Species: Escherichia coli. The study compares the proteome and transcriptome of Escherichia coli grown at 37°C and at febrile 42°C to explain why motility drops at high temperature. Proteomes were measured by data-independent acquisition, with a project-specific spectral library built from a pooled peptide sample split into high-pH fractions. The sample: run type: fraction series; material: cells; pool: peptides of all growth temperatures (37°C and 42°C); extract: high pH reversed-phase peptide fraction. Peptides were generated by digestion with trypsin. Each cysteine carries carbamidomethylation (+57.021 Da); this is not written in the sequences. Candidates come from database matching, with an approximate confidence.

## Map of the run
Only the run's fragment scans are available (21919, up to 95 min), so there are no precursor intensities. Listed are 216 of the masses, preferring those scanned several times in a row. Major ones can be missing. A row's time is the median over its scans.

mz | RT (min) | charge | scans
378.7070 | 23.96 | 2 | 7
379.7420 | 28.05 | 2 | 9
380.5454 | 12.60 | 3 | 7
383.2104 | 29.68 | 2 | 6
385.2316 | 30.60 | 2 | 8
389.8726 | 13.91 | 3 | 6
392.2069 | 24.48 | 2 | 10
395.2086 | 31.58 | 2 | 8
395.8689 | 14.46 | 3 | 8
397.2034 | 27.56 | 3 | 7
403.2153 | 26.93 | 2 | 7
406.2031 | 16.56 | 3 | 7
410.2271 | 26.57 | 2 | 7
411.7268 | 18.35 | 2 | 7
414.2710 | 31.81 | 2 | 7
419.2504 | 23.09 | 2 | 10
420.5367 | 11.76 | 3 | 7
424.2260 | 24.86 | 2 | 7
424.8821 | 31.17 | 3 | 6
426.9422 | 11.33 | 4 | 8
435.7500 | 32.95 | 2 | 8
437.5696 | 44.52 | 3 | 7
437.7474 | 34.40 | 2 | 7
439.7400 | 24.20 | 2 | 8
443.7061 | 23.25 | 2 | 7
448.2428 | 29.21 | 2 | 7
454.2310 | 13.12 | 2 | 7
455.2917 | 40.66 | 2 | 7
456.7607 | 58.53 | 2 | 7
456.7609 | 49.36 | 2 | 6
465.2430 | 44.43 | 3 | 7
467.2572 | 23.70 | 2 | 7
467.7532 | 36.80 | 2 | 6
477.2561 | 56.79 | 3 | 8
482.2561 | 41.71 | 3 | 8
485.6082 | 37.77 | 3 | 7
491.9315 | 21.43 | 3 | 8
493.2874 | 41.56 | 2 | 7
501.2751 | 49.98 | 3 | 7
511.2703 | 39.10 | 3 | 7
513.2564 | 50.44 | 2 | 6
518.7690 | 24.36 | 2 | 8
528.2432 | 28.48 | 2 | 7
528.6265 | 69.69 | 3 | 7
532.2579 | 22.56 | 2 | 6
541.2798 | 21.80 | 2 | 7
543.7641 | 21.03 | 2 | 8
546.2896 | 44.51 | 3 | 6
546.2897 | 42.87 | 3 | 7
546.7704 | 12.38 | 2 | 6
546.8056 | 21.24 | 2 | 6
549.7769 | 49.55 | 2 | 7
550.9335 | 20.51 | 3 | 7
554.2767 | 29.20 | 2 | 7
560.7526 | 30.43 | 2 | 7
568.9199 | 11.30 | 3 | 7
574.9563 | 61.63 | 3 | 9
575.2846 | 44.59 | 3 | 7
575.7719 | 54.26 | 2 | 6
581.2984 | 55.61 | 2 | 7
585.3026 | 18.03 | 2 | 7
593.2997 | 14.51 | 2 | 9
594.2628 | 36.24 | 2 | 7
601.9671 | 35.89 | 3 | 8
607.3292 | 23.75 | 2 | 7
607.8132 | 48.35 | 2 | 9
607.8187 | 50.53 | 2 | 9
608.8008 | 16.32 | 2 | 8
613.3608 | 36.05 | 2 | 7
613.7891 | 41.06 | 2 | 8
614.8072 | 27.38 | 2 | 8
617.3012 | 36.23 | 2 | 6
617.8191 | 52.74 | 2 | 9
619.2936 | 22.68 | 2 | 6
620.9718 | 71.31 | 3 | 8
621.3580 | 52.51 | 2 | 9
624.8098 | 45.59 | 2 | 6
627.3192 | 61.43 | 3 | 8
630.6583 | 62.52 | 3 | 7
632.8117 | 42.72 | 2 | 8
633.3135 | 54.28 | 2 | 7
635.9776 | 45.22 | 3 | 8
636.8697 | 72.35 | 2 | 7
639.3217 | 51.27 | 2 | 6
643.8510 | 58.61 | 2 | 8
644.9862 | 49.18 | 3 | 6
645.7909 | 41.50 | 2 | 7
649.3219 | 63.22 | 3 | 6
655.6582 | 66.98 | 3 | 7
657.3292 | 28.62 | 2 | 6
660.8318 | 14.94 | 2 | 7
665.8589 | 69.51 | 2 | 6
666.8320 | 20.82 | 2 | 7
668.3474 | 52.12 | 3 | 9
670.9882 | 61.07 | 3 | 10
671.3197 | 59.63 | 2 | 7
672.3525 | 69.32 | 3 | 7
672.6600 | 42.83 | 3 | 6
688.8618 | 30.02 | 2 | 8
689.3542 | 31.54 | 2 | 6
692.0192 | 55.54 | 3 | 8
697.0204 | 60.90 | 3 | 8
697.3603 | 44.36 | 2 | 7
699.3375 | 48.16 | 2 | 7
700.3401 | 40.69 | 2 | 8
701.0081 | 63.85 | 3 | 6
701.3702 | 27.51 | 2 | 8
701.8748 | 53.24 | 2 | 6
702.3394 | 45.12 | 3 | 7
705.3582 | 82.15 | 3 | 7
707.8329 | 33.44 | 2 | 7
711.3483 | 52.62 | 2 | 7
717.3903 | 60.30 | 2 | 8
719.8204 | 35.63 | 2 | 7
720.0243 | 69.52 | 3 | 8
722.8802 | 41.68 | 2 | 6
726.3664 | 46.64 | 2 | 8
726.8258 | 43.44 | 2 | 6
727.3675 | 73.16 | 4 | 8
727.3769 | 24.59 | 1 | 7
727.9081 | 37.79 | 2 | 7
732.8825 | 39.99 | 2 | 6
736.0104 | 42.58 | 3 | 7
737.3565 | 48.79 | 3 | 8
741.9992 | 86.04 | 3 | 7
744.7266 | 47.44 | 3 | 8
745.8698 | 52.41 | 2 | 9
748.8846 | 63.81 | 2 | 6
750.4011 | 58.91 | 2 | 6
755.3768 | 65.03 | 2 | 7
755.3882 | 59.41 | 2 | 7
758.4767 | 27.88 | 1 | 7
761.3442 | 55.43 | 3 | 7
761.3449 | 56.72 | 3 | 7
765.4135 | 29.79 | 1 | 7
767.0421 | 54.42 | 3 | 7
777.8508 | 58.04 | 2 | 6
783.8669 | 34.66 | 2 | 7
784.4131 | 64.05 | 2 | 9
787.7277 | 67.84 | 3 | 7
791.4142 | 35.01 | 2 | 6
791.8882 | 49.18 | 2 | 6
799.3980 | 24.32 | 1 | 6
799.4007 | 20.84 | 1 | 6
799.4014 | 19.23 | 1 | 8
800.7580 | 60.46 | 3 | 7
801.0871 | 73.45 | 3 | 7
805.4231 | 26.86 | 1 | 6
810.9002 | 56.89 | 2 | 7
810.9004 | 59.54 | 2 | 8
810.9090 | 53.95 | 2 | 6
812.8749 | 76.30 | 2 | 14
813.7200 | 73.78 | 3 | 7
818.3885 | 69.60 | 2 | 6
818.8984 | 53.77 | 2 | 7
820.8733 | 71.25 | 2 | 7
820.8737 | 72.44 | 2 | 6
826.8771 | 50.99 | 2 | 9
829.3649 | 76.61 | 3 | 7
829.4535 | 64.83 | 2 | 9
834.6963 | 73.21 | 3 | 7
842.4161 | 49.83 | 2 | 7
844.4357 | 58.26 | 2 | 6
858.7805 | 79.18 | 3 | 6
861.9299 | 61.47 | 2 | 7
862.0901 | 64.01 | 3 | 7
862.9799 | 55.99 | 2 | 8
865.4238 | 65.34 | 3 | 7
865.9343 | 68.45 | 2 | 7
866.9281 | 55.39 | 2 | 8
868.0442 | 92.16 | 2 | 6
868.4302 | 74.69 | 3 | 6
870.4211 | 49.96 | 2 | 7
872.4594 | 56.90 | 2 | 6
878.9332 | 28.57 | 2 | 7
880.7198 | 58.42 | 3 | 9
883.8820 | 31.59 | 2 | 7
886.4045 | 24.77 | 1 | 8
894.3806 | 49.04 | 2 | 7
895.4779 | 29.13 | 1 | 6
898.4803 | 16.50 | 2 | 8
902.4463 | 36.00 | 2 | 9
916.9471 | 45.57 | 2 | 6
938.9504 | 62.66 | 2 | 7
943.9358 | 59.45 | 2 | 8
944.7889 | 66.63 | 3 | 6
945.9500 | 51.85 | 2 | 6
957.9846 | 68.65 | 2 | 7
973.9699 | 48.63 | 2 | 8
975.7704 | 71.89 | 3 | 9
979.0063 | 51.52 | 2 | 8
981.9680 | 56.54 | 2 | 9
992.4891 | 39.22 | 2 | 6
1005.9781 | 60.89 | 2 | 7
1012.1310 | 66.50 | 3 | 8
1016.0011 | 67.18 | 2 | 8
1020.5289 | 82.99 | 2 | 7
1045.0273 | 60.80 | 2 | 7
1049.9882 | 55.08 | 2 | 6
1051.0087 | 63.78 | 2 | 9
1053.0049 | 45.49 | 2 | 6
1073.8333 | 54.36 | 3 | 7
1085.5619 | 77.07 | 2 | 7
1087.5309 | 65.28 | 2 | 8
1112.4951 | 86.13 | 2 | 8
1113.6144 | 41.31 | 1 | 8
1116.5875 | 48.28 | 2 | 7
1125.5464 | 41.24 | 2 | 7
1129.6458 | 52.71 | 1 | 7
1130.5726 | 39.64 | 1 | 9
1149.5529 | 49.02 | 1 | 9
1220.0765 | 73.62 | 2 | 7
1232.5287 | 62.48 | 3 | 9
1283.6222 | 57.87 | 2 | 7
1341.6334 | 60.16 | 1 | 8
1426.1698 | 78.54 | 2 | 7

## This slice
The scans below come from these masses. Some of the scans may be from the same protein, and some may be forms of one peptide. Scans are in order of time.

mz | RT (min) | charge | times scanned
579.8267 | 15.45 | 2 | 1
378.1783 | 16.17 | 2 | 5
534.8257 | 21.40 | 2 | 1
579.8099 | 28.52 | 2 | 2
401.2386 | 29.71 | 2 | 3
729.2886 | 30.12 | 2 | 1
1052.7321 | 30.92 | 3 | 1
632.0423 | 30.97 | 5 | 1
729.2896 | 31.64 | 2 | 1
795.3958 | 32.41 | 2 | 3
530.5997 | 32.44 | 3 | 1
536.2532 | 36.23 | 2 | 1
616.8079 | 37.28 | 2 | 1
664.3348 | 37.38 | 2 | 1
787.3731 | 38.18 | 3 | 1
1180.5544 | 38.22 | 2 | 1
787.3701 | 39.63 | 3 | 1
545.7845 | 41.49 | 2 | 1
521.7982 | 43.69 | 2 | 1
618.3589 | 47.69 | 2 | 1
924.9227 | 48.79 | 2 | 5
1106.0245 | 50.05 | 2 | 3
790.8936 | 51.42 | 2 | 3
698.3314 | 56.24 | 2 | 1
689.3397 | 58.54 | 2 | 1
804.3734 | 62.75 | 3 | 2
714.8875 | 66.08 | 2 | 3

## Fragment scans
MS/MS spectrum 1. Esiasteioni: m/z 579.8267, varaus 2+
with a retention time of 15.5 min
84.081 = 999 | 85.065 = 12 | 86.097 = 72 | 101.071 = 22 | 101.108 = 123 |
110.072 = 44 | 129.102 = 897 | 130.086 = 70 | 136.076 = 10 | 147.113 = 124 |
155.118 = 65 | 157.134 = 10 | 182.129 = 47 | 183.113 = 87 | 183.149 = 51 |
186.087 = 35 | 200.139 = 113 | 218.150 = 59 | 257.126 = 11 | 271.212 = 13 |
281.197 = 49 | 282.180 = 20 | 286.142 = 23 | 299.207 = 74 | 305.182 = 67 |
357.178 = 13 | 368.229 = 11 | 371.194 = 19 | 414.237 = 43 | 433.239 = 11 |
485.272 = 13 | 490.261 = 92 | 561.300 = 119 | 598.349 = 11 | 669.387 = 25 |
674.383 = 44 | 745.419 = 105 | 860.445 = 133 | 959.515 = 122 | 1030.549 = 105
Top hit: KAVDALAGQSAK (very strong, 99%)
Peaks accounted for: 84.081 imm(K-NH3) | 129.102 y(1)-H2O | 860.445 y(9) | 147.113 y(1) | 101.108 a(1) | 959.515 y(10) | 561.300 y(6) | 200.139 b(2) | 1030.549 y(11) | 745.419 y(8) | 490.261 y(5) | 183.113 b(2)-NH3 | 299.207 b(3) | 86.097 imm(L/I) | 130.086 y(1)-NH3 | 305.182 y(3) | 218.150 y(2) | 281.197 b(3)-H2O | 182.129 b(2)-H2O | 674.383 y(7) | 414.237 b(4) | 186.087 int(GQ) | 669.387 b(7) | 286.142 int(AVD) | 101.071 imm(Q) | 282.180 b(3)-NH3 | 371.194 int(DALA) | 357.178 int(AVDA) | 485.272 b(5) | 271.212 a(3) | 257.126 int(AGQ) | 433.239 y(4)

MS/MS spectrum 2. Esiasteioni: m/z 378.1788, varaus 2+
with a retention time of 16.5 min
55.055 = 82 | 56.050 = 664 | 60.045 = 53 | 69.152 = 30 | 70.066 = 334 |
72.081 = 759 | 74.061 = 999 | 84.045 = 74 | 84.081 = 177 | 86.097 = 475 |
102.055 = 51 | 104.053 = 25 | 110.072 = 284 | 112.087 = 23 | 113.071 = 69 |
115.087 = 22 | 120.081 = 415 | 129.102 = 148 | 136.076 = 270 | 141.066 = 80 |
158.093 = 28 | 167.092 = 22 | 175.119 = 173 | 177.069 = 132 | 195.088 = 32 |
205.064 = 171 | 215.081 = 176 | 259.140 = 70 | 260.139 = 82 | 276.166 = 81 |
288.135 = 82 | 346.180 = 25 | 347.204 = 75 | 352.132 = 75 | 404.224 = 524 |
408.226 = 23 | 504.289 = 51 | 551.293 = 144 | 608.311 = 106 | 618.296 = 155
Top hit: M[Oxidation]GFGATR (very strong, 99%)
Peaks accounted for: 74.061 imm(T) | 404.224 y(4) | 120.081 imm(F) | 175.119 y(1) | 205.064 b(2) | 551.293 y(5) | 177.069 a(2) | 608.311 y(6) | 288.135 b(3)-CH4SO | 276.166 y(2) | 141.066 b(2)-CH4SO | 347.204 y(3) | 352.132 b(3) | 259.140 y(2)-NH3 | 158.093 y(1)-NH3 | 346.180 prec-CH4SO++ | 104.053 imm(M) | 112.087 imm(R-NH3)

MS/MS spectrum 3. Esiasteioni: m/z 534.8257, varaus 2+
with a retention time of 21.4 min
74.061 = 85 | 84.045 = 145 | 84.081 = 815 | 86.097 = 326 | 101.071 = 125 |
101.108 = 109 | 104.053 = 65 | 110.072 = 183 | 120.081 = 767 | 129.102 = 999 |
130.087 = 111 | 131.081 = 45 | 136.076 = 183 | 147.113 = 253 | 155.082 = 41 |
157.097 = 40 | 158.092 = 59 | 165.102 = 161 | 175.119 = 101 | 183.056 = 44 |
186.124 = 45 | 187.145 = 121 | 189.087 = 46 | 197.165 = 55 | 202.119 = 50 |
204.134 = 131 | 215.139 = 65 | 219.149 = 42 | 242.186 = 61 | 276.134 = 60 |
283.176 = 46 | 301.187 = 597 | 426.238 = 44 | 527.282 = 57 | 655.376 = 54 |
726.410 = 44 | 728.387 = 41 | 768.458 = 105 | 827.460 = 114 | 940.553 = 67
Top hit: KLTSGPALPGK (very strong, 99%)
Peaks accounted for: 129.102 y(1)-H2O | 84.081 imm(K-NH3) | 301.187 y(3) | 86.097 imm(L/I) | 147.113 y(1) | 204.134 y(2) | 827.460 y(9) | 130.087 y(1)-NH3 | 101.108 a(1) | 768.458 b(8) | 74.061 imm(T) | 940.553 y(10) | 242.186 b(2) | 655.376 b(7) | 283.176 y(3)-H2O | 186.124 y(2)-H2O | 726.410 y(8)

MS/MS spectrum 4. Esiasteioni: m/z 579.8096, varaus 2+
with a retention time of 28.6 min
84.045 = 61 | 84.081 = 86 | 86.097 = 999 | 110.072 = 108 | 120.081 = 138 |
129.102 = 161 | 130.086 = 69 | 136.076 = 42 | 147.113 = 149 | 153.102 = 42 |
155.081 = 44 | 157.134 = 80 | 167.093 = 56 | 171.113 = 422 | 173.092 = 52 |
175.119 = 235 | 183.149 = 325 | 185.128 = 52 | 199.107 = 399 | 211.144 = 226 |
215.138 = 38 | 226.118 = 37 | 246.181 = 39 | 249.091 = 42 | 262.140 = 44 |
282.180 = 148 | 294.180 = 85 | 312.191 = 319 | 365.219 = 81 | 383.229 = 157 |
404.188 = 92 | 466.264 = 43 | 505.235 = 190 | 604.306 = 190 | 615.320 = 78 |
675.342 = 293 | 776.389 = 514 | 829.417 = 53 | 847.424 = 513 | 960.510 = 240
Top hit: TPLATAVTGGDR (very strong, 99%)
Peaks accounted for: 86.097 imm(L/I) | 776.389 y(8) | 847.424 y(9) | 171.113 a(2) | 199.107 b(2) | 183.149 int(PL-CO) | 312.191 b(3) | 675.342 y(7) | 960.510 y(10) | 175.119 y(1) | 211.144 int(PL) | 505.235 y(5) | 604.306 y(6) | 383.229 b(4) | 282.180 int(PLA) | 404.188 y(4) | 294.180 b(3)-H2O | 365.219 b(4)-H2O | 157.134 int(LA-CO) | 829.417 y(9)-H2O | 185.128 int(LA) | 173.092 int(AT) | 155.081 int(AT-H2O) | 466.264 b(5)-H2O

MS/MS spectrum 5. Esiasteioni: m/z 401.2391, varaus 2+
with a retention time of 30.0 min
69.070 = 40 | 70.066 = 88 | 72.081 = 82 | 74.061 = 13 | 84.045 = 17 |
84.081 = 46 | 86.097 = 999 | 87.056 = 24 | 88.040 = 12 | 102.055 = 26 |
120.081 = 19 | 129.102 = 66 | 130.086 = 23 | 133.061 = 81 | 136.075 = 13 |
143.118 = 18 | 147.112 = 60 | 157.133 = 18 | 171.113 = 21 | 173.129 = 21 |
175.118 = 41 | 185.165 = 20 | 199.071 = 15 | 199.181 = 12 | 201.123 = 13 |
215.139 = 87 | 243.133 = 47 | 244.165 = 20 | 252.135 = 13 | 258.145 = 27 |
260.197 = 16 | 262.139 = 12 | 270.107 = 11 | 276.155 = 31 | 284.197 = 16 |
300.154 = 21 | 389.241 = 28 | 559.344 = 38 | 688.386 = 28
Top hit: IEGILEK (very strong, 99%)
Peaks accounted for: 86.097 imm(L/I) | 215.139 a(2) | 129.102 y(1)-H2O | 147.112 y(1) | 243.133 b(2) | 84.081 imm(K-NH3) | 559.344 y(5) | 276.155 y(2) | 688.386 y(6) | 389.241 y(3) | 258.145 y(2)-H2O | 102.055 imm(E) | 130.086 y(1)-NH3 | 300.154 b(3) | 171.113 int(GI) | 143.118 int(GI-CO) | 84.045 imm(E-H2O) | 284.197 int(GIL)

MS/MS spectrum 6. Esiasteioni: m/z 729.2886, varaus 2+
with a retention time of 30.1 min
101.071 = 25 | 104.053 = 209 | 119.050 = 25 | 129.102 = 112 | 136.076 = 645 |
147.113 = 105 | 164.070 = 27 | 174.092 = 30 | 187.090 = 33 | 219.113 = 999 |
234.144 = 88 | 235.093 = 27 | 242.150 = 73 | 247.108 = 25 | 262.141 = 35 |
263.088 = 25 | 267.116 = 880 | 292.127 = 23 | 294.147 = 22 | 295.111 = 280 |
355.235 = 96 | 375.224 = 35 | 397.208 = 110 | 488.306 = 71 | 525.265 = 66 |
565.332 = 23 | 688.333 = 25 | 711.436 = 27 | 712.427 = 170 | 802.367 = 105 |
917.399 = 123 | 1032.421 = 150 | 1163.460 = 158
Top hit: YMMDN[Deamidated]NYQYSK (strong, 95%)
Peaks accounted for: 267.116 a(2) | 136.076 imm(Y) | 295.111 b(2) | 104.053 imm(M) | 1163.460 y(9) | 1032.421 y(8) | 917.399 y(7) | 129.102 y(1)-H2O | 397.208 y(3) | 802.367 y(6) | 147.113 y(1) | 234.144 y(2) | 525.265 y(4) | 235.093 int(MM-CO) | 263.088 int(MM) | 101.071 imm(Q) | 688.333 y(5) | 292.127 int(YQ)

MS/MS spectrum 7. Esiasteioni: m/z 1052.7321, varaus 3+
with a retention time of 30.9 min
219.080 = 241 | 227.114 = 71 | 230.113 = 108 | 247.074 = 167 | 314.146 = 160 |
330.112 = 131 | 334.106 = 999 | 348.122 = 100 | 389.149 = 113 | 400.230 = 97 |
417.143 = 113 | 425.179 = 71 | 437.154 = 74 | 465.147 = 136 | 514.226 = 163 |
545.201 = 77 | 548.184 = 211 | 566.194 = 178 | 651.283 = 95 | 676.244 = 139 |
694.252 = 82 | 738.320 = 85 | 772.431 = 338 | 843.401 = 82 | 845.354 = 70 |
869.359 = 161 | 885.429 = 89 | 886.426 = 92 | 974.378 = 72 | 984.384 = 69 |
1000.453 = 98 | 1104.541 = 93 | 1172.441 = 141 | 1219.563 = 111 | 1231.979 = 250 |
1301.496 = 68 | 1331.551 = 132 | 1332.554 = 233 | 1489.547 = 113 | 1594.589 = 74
Top hit: SMDMTQPEGEHSAHEGMEGMDMSHAESAH (very strong, 99%)
Peaks accounted for: 334.106 b(3) | 1231.979 y(23)++ | 219.080 b(2) | 548.184 b(5)-H2O | 566.194 b(5) | 247.074 int(MD) | 514.226 y(5) | 869.359 y(8) | 314.146 y(3) | 1172.441 y(11) | 676.244 b(6)-H2O | 465.147 b(4) | 330.112 int(DMT-H2O) | 1489.547 y(14) | 230.113 int(TQ) | 348.122 int(DMT) | 651.283 y(6) | 738.320 y(7) | 694.252 b(6) | 437.154 a(4) | 227.114 y(2) | 425.179 y(4)-H2O | 984.384 y(9) | 1301.496 y(12)

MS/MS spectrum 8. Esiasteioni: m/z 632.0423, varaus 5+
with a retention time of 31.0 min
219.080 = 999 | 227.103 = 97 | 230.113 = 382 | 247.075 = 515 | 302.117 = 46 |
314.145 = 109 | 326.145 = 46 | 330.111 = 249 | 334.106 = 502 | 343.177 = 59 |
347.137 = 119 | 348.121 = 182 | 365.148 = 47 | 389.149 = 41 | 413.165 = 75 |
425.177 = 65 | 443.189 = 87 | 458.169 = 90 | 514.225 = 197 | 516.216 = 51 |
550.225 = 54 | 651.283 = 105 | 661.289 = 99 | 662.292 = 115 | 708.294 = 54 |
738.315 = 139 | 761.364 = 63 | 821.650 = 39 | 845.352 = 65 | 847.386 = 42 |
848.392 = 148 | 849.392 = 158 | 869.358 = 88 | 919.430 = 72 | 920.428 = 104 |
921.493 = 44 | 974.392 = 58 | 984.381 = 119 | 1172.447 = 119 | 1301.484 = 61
Same neutral mass as scan 7, in a different charge state and at about the same time. The peaks in common include scan 7's y(3), y(5), y(6), y(7), y(8), y(9), y(11) and y(12).
Top hit: SMDMTQPEGEHSAHEGMEGMDMSHAESAH (strong, 90%)
Peaks accounted for: 219.080 b(2) | 247.075 int(MD) | 334.106 b(3) | 230.113 int(TQ) | 330.111 int(DMT-H2O) | 514.225 y(5) | 348.121 int(DMT) | 738.315 y(7) | 1172.447 y(11) | 984.381 y(9) | 314.145 y(3) | 651.283 y(6) | 227.103 int(PE) | 869.358 y(8) | 443.189 y(4) | 413.165 int(PEGE) | 425.177 y(4)-H2O | 1301.484 y(12) | 550.225 int(PEGEH) | 326.145 y(6)++ | 821.650 y(23)+++

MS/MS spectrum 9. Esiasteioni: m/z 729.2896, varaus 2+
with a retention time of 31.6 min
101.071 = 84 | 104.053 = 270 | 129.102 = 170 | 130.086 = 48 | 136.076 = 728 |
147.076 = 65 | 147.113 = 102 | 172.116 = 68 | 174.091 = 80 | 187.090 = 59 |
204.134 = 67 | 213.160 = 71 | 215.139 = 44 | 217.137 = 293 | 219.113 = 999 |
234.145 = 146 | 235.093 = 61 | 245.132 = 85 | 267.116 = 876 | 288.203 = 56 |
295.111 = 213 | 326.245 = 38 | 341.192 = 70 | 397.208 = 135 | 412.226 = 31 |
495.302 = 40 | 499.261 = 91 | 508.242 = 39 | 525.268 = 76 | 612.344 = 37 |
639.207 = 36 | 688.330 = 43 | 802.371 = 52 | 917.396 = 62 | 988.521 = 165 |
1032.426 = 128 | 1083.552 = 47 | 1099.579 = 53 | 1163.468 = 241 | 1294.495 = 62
The same precursor as scan 6, but 2 min later. The peaks in common include scan 6's y(2), y(3), y(4), y(5), y(6), y(7), y(8) and y(9).
Top hit: YMMDN[Deamidated]NYQYSK (strong, 95%)
Peaks accounted for: 267.116 a(2) | 136.076 imm(Y) | 104.053 imm(M) | 1163.468 y(9) | 295.111 b(2) | 129.102 y(1)-H2O | 234.145 y(2) | 397.208 y(3) | 1032.426 y(8) | 147.113 y(1) | 101.071 imm(Q) | 525.268 y(4) | 917.396 y(7) | 1294.495 y(10) | 802.371 y(6) | 130.086 y(1)-NH3 | 688.330 y(5) | 508.242 y(4)-NH3

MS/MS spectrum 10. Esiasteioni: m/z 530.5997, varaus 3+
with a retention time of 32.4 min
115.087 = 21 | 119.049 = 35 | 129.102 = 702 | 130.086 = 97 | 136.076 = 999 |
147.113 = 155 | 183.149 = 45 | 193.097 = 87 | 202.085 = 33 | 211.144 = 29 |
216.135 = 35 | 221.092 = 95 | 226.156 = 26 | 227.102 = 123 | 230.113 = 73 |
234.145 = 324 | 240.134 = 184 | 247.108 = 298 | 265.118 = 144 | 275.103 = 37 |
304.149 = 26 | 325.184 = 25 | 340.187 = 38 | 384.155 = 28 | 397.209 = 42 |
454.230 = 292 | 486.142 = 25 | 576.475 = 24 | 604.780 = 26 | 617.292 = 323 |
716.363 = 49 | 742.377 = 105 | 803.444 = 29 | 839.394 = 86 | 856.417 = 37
Top hit: EYEKPLNVYGYSK (very strong, 99%)
Peaks accounted for: 136.076 imm(Y) | 129.102 y(1)-H2O | 234.145 y(2) | 617.292 y(5) | 454.230 y(4) | 147.113 y(1) | 265.118 a(2) | 742.377 b(6)-H2O | 130.086 y(1)-NH3 | 221.092 int(YG) | 193.097 int(YG-CO) | 716.363 y(6) | 183.149 int(PL-CO) | 397.209 y(3) | 275.103 b(2)-H2O | 856.417 b(7)-H2O | 216.135 y(2)-H2O | 211.144 int(PL) | 384.155 int(YGY) | 226.156 int(KP) | 325.184 int(PLN)

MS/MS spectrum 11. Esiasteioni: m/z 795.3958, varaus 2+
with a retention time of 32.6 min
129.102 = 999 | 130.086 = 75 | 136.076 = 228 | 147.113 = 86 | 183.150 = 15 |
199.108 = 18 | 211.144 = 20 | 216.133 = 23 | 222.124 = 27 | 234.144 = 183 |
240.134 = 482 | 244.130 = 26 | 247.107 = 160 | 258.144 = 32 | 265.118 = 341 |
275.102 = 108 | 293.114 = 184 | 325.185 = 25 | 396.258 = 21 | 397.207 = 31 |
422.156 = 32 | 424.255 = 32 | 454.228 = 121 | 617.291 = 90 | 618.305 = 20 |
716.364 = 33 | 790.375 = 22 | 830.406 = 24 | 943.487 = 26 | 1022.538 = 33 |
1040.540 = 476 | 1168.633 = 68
The same neutral mass as scan 10, at another charge and at about the same time. The peaks in common include scan 10's y(1), y(2), y(3), y(4), y(5) and y(6).
Top hit: EYEKPLNVYGYSK (very strong, 99%)
Peaks accounted for: 129.102 y(1)-H2O | 240.134 int(EK-H2O) | 1040.540 y(9) | 265.118 a(2) | 136.076 imm(Y) | 293.114 b(2) | 234.144 y(2) | 454.228 y(4) | 275.102 b(2)-H2O | 617.291 y(5) | 147.113 y(1) | 130.086 y(1)-NH3 | 1168.633 y(10) | 1022.538 y(9)-H2O | 716.364 y(6) | 424.255 int(PLNV) | 422.156 b(3) | 258.144 int(EK) | 397.207 y(3) | 943.487 y(8) | 325.185 int(PLN) | 830.406 y(7) | 216.133 y(2)-H2O | 211.144 int(PL) | 183.150 int(PL-CO)

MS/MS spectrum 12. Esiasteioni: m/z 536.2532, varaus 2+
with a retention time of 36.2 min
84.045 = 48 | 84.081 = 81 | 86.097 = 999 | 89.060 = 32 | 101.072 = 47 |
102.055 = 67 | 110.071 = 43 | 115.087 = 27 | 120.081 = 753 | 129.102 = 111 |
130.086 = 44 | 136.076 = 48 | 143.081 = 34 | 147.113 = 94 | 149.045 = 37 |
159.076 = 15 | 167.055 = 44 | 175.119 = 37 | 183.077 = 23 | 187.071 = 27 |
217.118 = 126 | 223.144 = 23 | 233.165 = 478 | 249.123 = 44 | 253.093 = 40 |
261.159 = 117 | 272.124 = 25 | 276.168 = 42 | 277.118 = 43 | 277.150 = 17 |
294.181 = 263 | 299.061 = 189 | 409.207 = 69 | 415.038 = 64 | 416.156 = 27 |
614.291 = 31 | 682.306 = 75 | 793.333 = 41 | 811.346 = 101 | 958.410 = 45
Top hit: LFEGSEN[Deamidated]FK (very strong, 99%)
Peaks accounted for: 86.097 imm(L/I) | 120.081 imm(F) | 233.165 a(2) | 294.181 y(2) | 261.159 b(2) | 129.102 y(1)-H2O | 811.346 y(7) | 147.113 y(1) | 84.081 imm(K-NH3) | 682.306 y(6) | 409.207 y(3) | 102.055 imm(E) | 84.045 imm(E-H2O) | 958.410 y(8) | 249.123 int(FE-CO) | 130.086 y(1)-NH3 | 277.118 int(FE) | 276.168 y(2)-H2O | 793.333 y(7)-H2O | 187.071 int(EG) | 159.076 int(EG-CO)

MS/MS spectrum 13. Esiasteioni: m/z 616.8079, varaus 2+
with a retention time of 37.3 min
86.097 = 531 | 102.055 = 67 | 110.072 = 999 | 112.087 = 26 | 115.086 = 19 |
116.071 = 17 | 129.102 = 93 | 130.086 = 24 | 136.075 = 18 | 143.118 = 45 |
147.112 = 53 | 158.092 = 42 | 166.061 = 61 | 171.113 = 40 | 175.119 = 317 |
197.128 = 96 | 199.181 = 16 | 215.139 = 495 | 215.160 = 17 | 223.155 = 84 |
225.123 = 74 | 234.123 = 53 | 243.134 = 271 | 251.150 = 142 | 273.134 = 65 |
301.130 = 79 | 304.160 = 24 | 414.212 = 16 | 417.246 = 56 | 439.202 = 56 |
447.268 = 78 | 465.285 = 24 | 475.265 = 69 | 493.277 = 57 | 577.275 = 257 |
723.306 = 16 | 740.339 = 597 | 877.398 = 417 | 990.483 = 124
Top hit: ELLHYCLER (very strong, 99%)
Peaks accounted for: 110.072 imm(H) | 740.339 y(5) | 86.097 imm(L/I) | 215.139 a(2) | 877.398 y(6) | 175.119 y(1) | 243.134 b(2) | 577.275 y(4) | 251.150 int(LH) | 990.483 y(7) | 223.155 int(LH-CO) | 301.130 int(HY) | 225.123 b(2)-H2O | 475.265 b(4)-H2O | 102.055 a(1) | 273.134 int(HY-CO) | 493.277 b(4) | 417.246 y(3) | 439.202 y(6)++ | 158.092 y(1)-NH3 | 112.087 imm(R-NH3) | 465.285 a(4) | 304.160 y(2) | 136.075 imm(Y) | 414.212 int(LHY) | 723.306 y(5)-NH3

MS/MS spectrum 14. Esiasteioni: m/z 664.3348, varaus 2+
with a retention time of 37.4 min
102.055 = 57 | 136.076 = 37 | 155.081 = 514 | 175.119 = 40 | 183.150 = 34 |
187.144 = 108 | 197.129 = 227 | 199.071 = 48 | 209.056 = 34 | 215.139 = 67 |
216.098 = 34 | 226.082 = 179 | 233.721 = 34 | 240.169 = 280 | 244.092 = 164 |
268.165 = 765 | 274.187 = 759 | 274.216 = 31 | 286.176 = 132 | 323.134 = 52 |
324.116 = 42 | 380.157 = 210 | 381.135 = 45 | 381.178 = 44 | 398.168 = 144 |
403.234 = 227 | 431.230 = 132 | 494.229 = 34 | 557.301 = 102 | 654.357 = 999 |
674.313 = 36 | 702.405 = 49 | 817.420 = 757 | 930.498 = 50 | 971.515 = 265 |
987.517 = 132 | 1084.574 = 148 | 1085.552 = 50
Top hit: ENPGIYPPADVR (very strong, 99%)
Peaks accounted for: 654.357 y(6) | 268.165 int(PGI) | 274.187 y(2) | 817.420 y(7) | 155.081 int(PG) | 380.157 b(4)-H2O | 226.082 b(2)-H2O | 244.092 b(2) | 1084.574 y(10) | 398.168 b(4) | 431.230 int(PGIY) | 987.517 y(9) | 557.301 y(5) | 102.055 a(1) | 323.134 b(3)-H2O | 930.498 y(8) | 381.135 b(4)-NH3 | 381.178 int(PPAD) | 324.116 b(3)-NH3 | 175.119 y(1) | 136.076 imm(Y) | 674.313 b(6) | 216.098 a(2) | 494.229 b(5)-NH3

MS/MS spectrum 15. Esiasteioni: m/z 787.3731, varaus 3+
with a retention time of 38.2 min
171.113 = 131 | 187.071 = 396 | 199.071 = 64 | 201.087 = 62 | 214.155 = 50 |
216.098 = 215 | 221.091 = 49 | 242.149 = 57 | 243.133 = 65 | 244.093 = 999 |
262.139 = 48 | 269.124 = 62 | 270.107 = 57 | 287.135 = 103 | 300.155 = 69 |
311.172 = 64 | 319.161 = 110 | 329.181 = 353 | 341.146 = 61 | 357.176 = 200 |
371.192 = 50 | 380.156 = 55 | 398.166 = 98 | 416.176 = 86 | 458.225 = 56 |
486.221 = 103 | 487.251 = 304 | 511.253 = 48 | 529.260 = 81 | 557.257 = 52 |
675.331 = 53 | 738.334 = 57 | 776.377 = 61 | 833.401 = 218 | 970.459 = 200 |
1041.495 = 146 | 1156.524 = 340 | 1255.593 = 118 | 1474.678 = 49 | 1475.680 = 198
Top hit: DAGIEASQIGYVNAHGTSTPAGDK at M+1 (strong, 90%)
Peaks accounted for: 244.093 b(3) | 187.071 b(2) | 329.181 a(4) | 487.251 y(5) | 833.401 y(9) | 216.098 a(3) | 970.459 y(10) | 357.176 b(4) | 1041.495 y(11) | 171.113 int(GI) | 319.161 y(3) | 486.221 b(5) | 287.135 int(ASQ) | 416.176 int(EASQ) | 529.260 a(6) | 300.155 int(GIE) | 243.133 int(IE) | 269.124 int(ASQ-H2O) | 201.087 int(EA) | 341.146 int(PAGD) | 776.377 y(8) | 242.149 int(QI) | 458.225 a(5) | 675.331 y(7) | 557.257 b(6) | 214.155 int(QI-CO) | 371.192 int(AGIE) | 221.091 int(GY) | 262.139 y(2)

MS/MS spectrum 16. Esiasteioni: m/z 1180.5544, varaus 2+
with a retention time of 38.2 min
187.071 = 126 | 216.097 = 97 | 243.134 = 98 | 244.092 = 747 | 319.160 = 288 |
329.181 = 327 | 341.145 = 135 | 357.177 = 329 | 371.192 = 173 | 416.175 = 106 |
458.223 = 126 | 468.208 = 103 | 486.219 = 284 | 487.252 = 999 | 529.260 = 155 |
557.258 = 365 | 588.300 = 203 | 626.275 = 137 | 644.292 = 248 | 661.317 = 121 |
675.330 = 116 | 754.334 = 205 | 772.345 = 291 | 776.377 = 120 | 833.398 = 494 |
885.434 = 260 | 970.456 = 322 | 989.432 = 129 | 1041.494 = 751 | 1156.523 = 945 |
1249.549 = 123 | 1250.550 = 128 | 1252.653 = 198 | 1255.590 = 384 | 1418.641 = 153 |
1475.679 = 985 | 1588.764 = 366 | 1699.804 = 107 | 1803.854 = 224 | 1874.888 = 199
Top hit: DAGIEASQIGYVNAHGTSTPAGDK at M+1 (strong, 90%)
Peaks accounted for: 487.252 y(5) | 1041.494 y(11) | 244.092 b(3) | 833.398 y(9) | 557.258 b(6) | 357.177 b(4) | 329.181 a(4) | 970.456 y(10) | 772.345 b(8) | 319.160 y(3) | 486.219 b(5) | 885.434 b(9) | 644.292 b(7) | 754.334 b(8)-H2O | 588.300 y(6) | 371.192 int(AGIE) | 529.260 a(6) | 626.275 b(7)-H2O | 341.145 int(PAGD) | 458.223 a(5) | 187.071 b(2) | 776.377 y(8) | 675.330 y(7) | 416.175 int(EASQ) | 468.208 b(5)-H2O | 243.134 int(IE) | 216.097 a(3)

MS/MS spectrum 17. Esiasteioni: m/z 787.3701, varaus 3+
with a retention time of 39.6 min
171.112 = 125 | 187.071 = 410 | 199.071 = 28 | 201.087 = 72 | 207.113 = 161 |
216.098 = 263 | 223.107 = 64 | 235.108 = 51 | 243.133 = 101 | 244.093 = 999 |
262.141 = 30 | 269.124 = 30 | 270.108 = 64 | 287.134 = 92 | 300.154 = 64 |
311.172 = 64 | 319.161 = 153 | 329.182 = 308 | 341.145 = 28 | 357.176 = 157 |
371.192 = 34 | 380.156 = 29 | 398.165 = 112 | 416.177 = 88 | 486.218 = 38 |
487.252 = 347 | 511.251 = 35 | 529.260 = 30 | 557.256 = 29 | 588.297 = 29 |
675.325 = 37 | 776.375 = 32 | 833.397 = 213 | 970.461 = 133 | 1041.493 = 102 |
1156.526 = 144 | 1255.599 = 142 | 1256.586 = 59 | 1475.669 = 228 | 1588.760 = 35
Top hit: DAGIEASQIGYVNAHGTSTPAGDK at M+1 (strong, 90%)
Peaks accounted for: 244.093 b(3) | 187.071 b(2) | 487.252 y(5) | 329.182 a(4) | 216.098 a(3) | 833.397 y(9) | 357.176 b(4) | 319.161 y(3) | 970.461 y(10) | 171.112 int(GI) | 1041.493 y(11) | 243.133 int(IE) | 287.134 int(ASQ) | 416.177 int(EASQ) | 201.087 int(EA) | 300.154 int(GIE) | 486.218 b(5) | 675.325 y(7) | 371.192 int(AGIE) | 776.375 y(8) | 529.260 a(6) | 262.141 y(2) | 269.124 int(ASQ-H2O) | 557.256 b(6) | 588.297 y(6) | 341.145 int(PAGD)

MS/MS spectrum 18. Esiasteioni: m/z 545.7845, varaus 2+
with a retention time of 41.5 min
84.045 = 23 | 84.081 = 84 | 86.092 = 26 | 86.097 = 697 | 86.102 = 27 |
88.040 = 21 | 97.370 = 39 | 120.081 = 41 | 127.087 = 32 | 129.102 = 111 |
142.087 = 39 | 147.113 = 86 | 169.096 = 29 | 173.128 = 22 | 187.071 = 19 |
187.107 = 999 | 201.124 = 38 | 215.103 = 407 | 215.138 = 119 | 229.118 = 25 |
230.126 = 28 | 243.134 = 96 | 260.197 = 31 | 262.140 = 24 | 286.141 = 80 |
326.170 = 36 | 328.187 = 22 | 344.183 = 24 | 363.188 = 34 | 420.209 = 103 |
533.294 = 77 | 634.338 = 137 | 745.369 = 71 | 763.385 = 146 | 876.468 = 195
Top hit: DVLETLGTDK (very strong, 99%)
Peaks accounted for: 187.107 a(2) | 86.097 imm(L/I) | 215.103 b(2) | 876.468 y(8) | 763.385 y(7) | 634.338 y(6) | 215.138 int(TL) | 129.102 y(1)-H2O | 420.209 y(4) | 243.134 int(LE) | 147.113 y(1) | 84.081 imm(K-NH3) | 533.294 y(5) | 745.369 y(7)-H2O | 326.170 int(LET-H2O) | 363.188 y(3) | 344.183 int(LET) | 262.140 y(2) | 84.045 imm(E-H2O) | 328.187 b(3) | 88.040 a(1)

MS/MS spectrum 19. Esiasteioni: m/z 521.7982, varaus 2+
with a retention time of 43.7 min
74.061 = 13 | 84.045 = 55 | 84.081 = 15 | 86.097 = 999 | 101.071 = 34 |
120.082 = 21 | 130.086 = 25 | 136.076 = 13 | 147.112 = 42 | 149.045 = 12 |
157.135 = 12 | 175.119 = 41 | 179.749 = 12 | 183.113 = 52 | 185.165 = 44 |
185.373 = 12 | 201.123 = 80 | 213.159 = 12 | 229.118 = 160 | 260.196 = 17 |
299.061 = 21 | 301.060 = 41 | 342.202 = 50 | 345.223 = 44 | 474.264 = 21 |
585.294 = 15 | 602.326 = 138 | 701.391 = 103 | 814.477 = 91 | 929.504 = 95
Top hit: IDLVQEGLR (very strong, 99%)
Peaks accounted for: 86.097 imm(L/I) | 229.118 b(2) | 602.326 y(5) | 701.391 y(6) | 929.504 y(8) | 814.477 y(7) | 201.123 a(2) | 84.045 imm(E-H2O) | 342.202 b(3) | 345.223 y(3) | 185.165 int(LV-CO) | 175.119 y(1) | 101.071 imm(Q) | 474.264 y(4) | 585.294 y(5)-NH3 | 213.159 int(LV)

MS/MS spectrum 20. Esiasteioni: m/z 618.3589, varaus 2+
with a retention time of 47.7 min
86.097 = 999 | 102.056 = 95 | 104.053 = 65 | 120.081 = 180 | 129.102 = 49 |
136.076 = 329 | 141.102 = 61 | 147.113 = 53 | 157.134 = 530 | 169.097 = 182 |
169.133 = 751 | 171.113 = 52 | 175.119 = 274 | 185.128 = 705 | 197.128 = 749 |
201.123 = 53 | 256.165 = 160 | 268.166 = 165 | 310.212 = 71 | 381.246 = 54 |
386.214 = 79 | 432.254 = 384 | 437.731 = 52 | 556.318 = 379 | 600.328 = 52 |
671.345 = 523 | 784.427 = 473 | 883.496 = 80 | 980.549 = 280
Top hit: AIAPVLN[Deamidated]GIPNR (very strong, 99%)
Peaks accounted for: 86.097 imm(L/I) | 169.133 int(PV-CO) | 197.128 int(PV) | 185.128 b(2) | 157.134 a(2) | 671.345 y(6) | 784.427 y(7) | 556.318 y(5) | 980.549 y(9) | 175.119 y(1) | 169.097 int(AP) | 268.166 int(APV) | 256.165 b(3) | 883.496 y(8) | 386.214 y(3) | 310.212 int(PVL) | 141.102 int(AP-CO) | 381.246 int(IAPV) | 171.113 int(GI)

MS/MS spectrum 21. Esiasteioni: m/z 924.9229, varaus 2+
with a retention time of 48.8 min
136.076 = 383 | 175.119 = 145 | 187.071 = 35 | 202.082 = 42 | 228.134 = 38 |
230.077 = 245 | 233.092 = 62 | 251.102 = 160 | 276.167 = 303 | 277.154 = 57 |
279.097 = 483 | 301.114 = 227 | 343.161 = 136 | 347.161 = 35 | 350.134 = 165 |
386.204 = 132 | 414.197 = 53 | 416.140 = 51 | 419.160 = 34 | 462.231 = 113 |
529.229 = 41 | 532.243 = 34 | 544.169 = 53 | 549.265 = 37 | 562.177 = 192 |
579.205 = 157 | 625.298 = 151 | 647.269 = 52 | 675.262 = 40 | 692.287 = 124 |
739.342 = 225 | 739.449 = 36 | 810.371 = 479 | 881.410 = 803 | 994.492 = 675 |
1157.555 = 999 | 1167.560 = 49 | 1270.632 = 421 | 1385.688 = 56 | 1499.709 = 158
Top hit: no confident match
Several fragments fit a peptide of similar m/z: YDANNIYLAANYGETR [z=2] - 175.119 y(1) | 276.167 y(2) | 279.097 b(2) | 350.134 b(3) | 462.231 y(4) | 625.298 y(5) | 739.342 y(6) | 810.371 y(7) | 881.410 y(8) | 994.492 y(9) | 1157.555 y(10)

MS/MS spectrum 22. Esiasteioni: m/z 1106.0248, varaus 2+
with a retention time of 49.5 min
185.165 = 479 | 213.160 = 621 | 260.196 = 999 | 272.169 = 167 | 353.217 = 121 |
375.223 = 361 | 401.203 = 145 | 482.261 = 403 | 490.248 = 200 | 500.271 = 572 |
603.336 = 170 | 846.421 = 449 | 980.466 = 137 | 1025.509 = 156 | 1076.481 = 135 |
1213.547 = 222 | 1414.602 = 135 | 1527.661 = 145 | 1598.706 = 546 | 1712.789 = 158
Top hit: none found
Several fragments fit a peptide of similar m/z: VLESAIANAEHNDGADIDDLK [z=2] - 213.160 b(2) | 260.196 y(2) | 375.223 y(3) | 490.248 y(4) | 500.271 b(5) | 603.336 y(5) | 846.421 y(8)

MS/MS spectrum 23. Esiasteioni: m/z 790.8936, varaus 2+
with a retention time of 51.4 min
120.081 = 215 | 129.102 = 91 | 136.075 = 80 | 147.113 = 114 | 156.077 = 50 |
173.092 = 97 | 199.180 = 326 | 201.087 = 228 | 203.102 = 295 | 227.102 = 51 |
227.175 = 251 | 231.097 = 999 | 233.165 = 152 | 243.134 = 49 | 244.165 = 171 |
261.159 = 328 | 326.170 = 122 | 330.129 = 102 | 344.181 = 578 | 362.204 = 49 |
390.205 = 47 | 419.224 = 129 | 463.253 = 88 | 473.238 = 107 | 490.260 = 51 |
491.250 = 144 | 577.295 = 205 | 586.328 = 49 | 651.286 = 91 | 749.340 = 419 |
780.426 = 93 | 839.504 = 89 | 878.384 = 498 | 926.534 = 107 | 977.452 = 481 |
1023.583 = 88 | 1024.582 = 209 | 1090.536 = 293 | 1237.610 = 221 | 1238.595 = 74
Top hit: TELFLVEGDSAGGSAK (very strong, 99%)
Peaks accounted for: 231.097 b(2) | 344.181 b(3) | 878.384 y(10) | 977.452 y(11) | 749.340 y(9) | 261.159 int(LF) | 203.102 a(2) | 1090.536 y(12) | 1237.610 y(13) | 120.081 imm(F) | 577.295 y(7) | 233.165 int(LF-CO) | 491.250 b(4) | 419.224 y(5) | 326.170 b(3)-H2O | 147.113 y(1) | 473.238 b(4)-H2O | 129.102 y(1)-H2O | 463.253 a(4) | 490.260 y(6) | 362.204 y(4) | 243.134 int(EL) | 586.328 b(5)-H2O | 390.205 int(ELF)

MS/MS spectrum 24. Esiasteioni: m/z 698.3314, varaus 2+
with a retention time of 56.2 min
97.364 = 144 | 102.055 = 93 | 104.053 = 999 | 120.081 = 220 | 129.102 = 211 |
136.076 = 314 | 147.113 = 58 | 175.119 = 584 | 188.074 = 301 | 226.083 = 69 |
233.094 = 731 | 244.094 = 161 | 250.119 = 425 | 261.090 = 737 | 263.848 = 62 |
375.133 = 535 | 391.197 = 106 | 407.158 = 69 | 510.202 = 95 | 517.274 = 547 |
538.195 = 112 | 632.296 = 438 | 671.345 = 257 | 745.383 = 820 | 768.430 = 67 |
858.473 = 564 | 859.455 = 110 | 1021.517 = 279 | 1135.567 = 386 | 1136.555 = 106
Top hit: MENYLIDNLDR (very strong, 99%)
Peaks accounted for: 104.053 imm(M) | 745.383 y(6) | 261.090 b(2) | 233.094 a(2) | 175.119 y(1) | 858.473 y(7) | 517.274 y(4) | 375.133 b(3) | 632.296 y(5) | 1135.567 y(9) | 136.076 imm(Y) | 1021.517 y(8) | 244.094 int(EN) | 538.195 b(4) | 391.197 int(NYL) | 510.202 a(4) | 102.055 imm(E) | 407.158 int(ENY) | 226.083 int(EN-H2O)

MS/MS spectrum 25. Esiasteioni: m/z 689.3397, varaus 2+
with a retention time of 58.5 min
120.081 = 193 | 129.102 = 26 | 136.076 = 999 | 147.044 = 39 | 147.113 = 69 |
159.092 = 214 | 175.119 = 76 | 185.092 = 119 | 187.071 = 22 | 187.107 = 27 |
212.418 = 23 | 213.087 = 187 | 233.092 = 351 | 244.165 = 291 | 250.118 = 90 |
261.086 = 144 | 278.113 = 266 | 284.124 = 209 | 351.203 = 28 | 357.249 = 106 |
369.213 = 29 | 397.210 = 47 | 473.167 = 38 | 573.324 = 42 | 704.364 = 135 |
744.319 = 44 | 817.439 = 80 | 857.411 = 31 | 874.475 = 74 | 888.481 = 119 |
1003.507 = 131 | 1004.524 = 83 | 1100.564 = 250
Top hit: YNPDALMTDLPK (very strong, 99%)
Peaks accounted for: 136.076 imm(Y) | 244.165 y(2) | 278.113 b(2) | 1100.564 y(10) | 284.124 int(PDA) | 213.087 int(PD) | 261.086 b(2)-NH3 | 704.364 y(6) | 1003.507 y(9) | 185.092 int(PD-CO) | 888.481 y(8) | 357.249 y(3) | 250.118 a(2) | 147.113 y(1) | 397.210 int(PDAL) | 573.324 y(5) | 473.167 b(4)-NH3 | 129.102 y(1)-H2O | 187.071 int(DA)

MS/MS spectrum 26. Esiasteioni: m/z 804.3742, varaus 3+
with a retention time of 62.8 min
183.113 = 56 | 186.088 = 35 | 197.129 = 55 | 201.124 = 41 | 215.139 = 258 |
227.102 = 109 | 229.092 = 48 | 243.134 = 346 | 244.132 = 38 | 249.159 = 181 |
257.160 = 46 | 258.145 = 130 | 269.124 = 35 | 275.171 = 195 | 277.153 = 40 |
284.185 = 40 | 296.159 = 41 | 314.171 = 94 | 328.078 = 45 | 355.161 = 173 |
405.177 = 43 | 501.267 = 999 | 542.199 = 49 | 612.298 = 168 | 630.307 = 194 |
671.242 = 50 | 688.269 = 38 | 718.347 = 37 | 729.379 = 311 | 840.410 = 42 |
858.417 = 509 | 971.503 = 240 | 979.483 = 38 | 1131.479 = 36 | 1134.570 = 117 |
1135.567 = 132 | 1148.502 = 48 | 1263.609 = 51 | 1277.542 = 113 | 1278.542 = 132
Top hit: ELAFEQMNNAEYIEVEPEQK (very strong, 99%)
Peaks accounted for: 501.267 y(4) | 858.417 y(7) | 243.134 b(2) | 729.379 y(6) | 215.139 a(2) | 971.503 y(8) | 275.171 y(2) | 630.307 y(5) | 249.159 int(YI-CO) | 355.161 int(PEQ) | 612.298 y(5)-H2O | 1135.567 y(9) iso1 | 1278.542 b(11) iso1 | 258.145 y(2)-NH3 | 1134.570 y(9) | 1277.542 b(11) | 227.102 int(EP) | 314.171 b(3) | 1263.609 y(10) | 229.092 int(NN) | 1148.502 b(10) | 257.160 y(2)-H2O | 405.177 int(FEQ) | 840.410 y(7)-H2O | 296.159 b(3)-H2O | 277.153 int(YI) | 718.347 b(6) | 1131.479 b(10)-NH3 | 186.088 int(NA)

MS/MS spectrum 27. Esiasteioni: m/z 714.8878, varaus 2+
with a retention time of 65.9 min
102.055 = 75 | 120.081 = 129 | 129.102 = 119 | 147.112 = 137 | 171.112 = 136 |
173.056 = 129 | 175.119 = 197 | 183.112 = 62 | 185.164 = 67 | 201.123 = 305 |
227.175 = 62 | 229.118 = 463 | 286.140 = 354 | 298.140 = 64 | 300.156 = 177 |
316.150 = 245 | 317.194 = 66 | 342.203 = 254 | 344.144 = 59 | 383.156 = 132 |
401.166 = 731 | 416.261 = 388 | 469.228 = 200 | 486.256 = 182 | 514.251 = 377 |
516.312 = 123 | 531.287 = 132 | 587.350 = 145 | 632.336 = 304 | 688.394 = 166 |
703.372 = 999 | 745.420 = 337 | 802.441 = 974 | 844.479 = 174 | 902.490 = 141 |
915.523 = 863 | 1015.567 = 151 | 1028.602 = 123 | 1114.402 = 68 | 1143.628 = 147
Top hit: GDLDILVATDVAAR (very strong, 99%)
Peaks accounted for: 703.372 y(7) | 802.441 y(8) | 915.523 y(9) | 401.166 b(4) | 229.118 int(DL) | 416.261 y(4) | 514.251 b(5) | 286.140 b(3) | 201.123 int(DL-CO) | 632.336 y(6) | 342.203 int(LDI) | 316.150 int(TDV) | 175.119 y(1) | 486.256 a(5) | 1143.628 y(11) | 171.112 int(VA) | 383.156 b(4)-H2O | 531.287 y(5) | 173.056 b(2) | 1028.602 y(10) | 317.194 y(3) | 298.140 int(TDV-H2O) | 227.175 int(IL) | 344.144 int(DLD)

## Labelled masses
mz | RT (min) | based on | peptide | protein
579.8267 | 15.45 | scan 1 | KAVDALAGQSAK | usg
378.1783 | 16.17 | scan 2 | M[Oxidation]GFGATR | rpsD
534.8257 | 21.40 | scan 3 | KLTSGPALPGK | parE
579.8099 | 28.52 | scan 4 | TPLATAVTGGDR | motB
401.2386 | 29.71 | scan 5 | IEGILEK | yqgE
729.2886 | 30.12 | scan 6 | YMMDN[Deamidated]NYQYSK | hldD
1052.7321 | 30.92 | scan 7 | SMDMTQPEGEHSAHEGMEGMDMSHAESAH | cyoA
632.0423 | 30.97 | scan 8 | SMDMTQPEGEHSAHEGMEGMDMSHAESAH | cyoA
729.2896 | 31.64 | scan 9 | YMMDN[Deamidated]NYQYSK | hldD
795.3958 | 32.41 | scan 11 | EYEKPLNVYGYSK | hldD
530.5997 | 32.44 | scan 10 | EYEKPLNVYGYSK | hldD
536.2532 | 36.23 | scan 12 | LFEGSEN[Deamidated]FK | hldD
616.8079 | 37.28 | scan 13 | ELLHYCLER | hldD
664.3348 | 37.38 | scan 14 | ENPGIYPPADVR | potF
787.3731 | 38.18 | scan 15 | DAGIEASQIGYVNAHGTSTPAGDK at M+1 | fabF
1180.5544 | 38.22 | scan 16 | DAGIEASQIGYVNAHGTSTPAGDK at M+1 | fabF
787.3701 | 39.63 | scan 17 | DAGIEASQIGYVNAHGTSTPAGDK at M+1 | fabF
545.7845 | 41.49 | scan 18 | DVLETLGTDK | yqgE
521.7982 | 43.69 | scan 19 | IDLVQEGLR | motB
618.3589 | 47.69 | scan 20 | AIAPVLN[Deamidated]GIPNR | motB
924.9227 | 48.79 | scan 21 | no label | -
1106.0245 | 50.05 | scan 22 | no label | -
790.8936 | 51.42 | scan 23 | TELFLVEGDSAGGSAK | parE
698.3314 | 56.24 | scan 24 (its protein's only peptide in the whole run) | MENYLIDNLDR | asnC (rests on one peptide)
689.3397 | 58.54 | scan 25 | YNPDALMTDLPK | rhlB
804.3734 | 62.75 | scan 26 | ELAFEQMNNAEYIEVEPEQK | rhlB
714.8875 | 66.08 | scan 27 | GDLDILVATDVAAR | rhlB

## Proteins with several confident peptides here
- Scans 3 and 23: 2 peptides of DNA topoisomerase 4 subunit B (parE, P20083). These scans cover residues 390-400 and 412-427 of its 630 residues.
- Scans 4, 19 and 20: 3 peptides of Motility protein B (motB, P0AF07). These scans cover residues 64-75, 141-149 and 178-189 of its 308 residues.
- Scans 5 and 18: 2 peptides of UPF0301 protein YqgE (yqgE, Q8XCW1). These scans cover residues 48-54 and 110-119 of its 187 residues.
- Scans 6, 9, 10, 11, 12 and 13: 4 peptides of ADP-L-glycero-D-manno-heptose-6-epimerase (hldD, P67911). These scans cover residues 88-107, 132-144 and 200-208 of its 310 residues.
- Scans 25, 26 and 27: 3 peptides of ATP-dependent RNA helicase RhlB (rhlB, Q8XAT4). These scans cover residues 207-226, 305-318 and 384-395 of its 421 residues.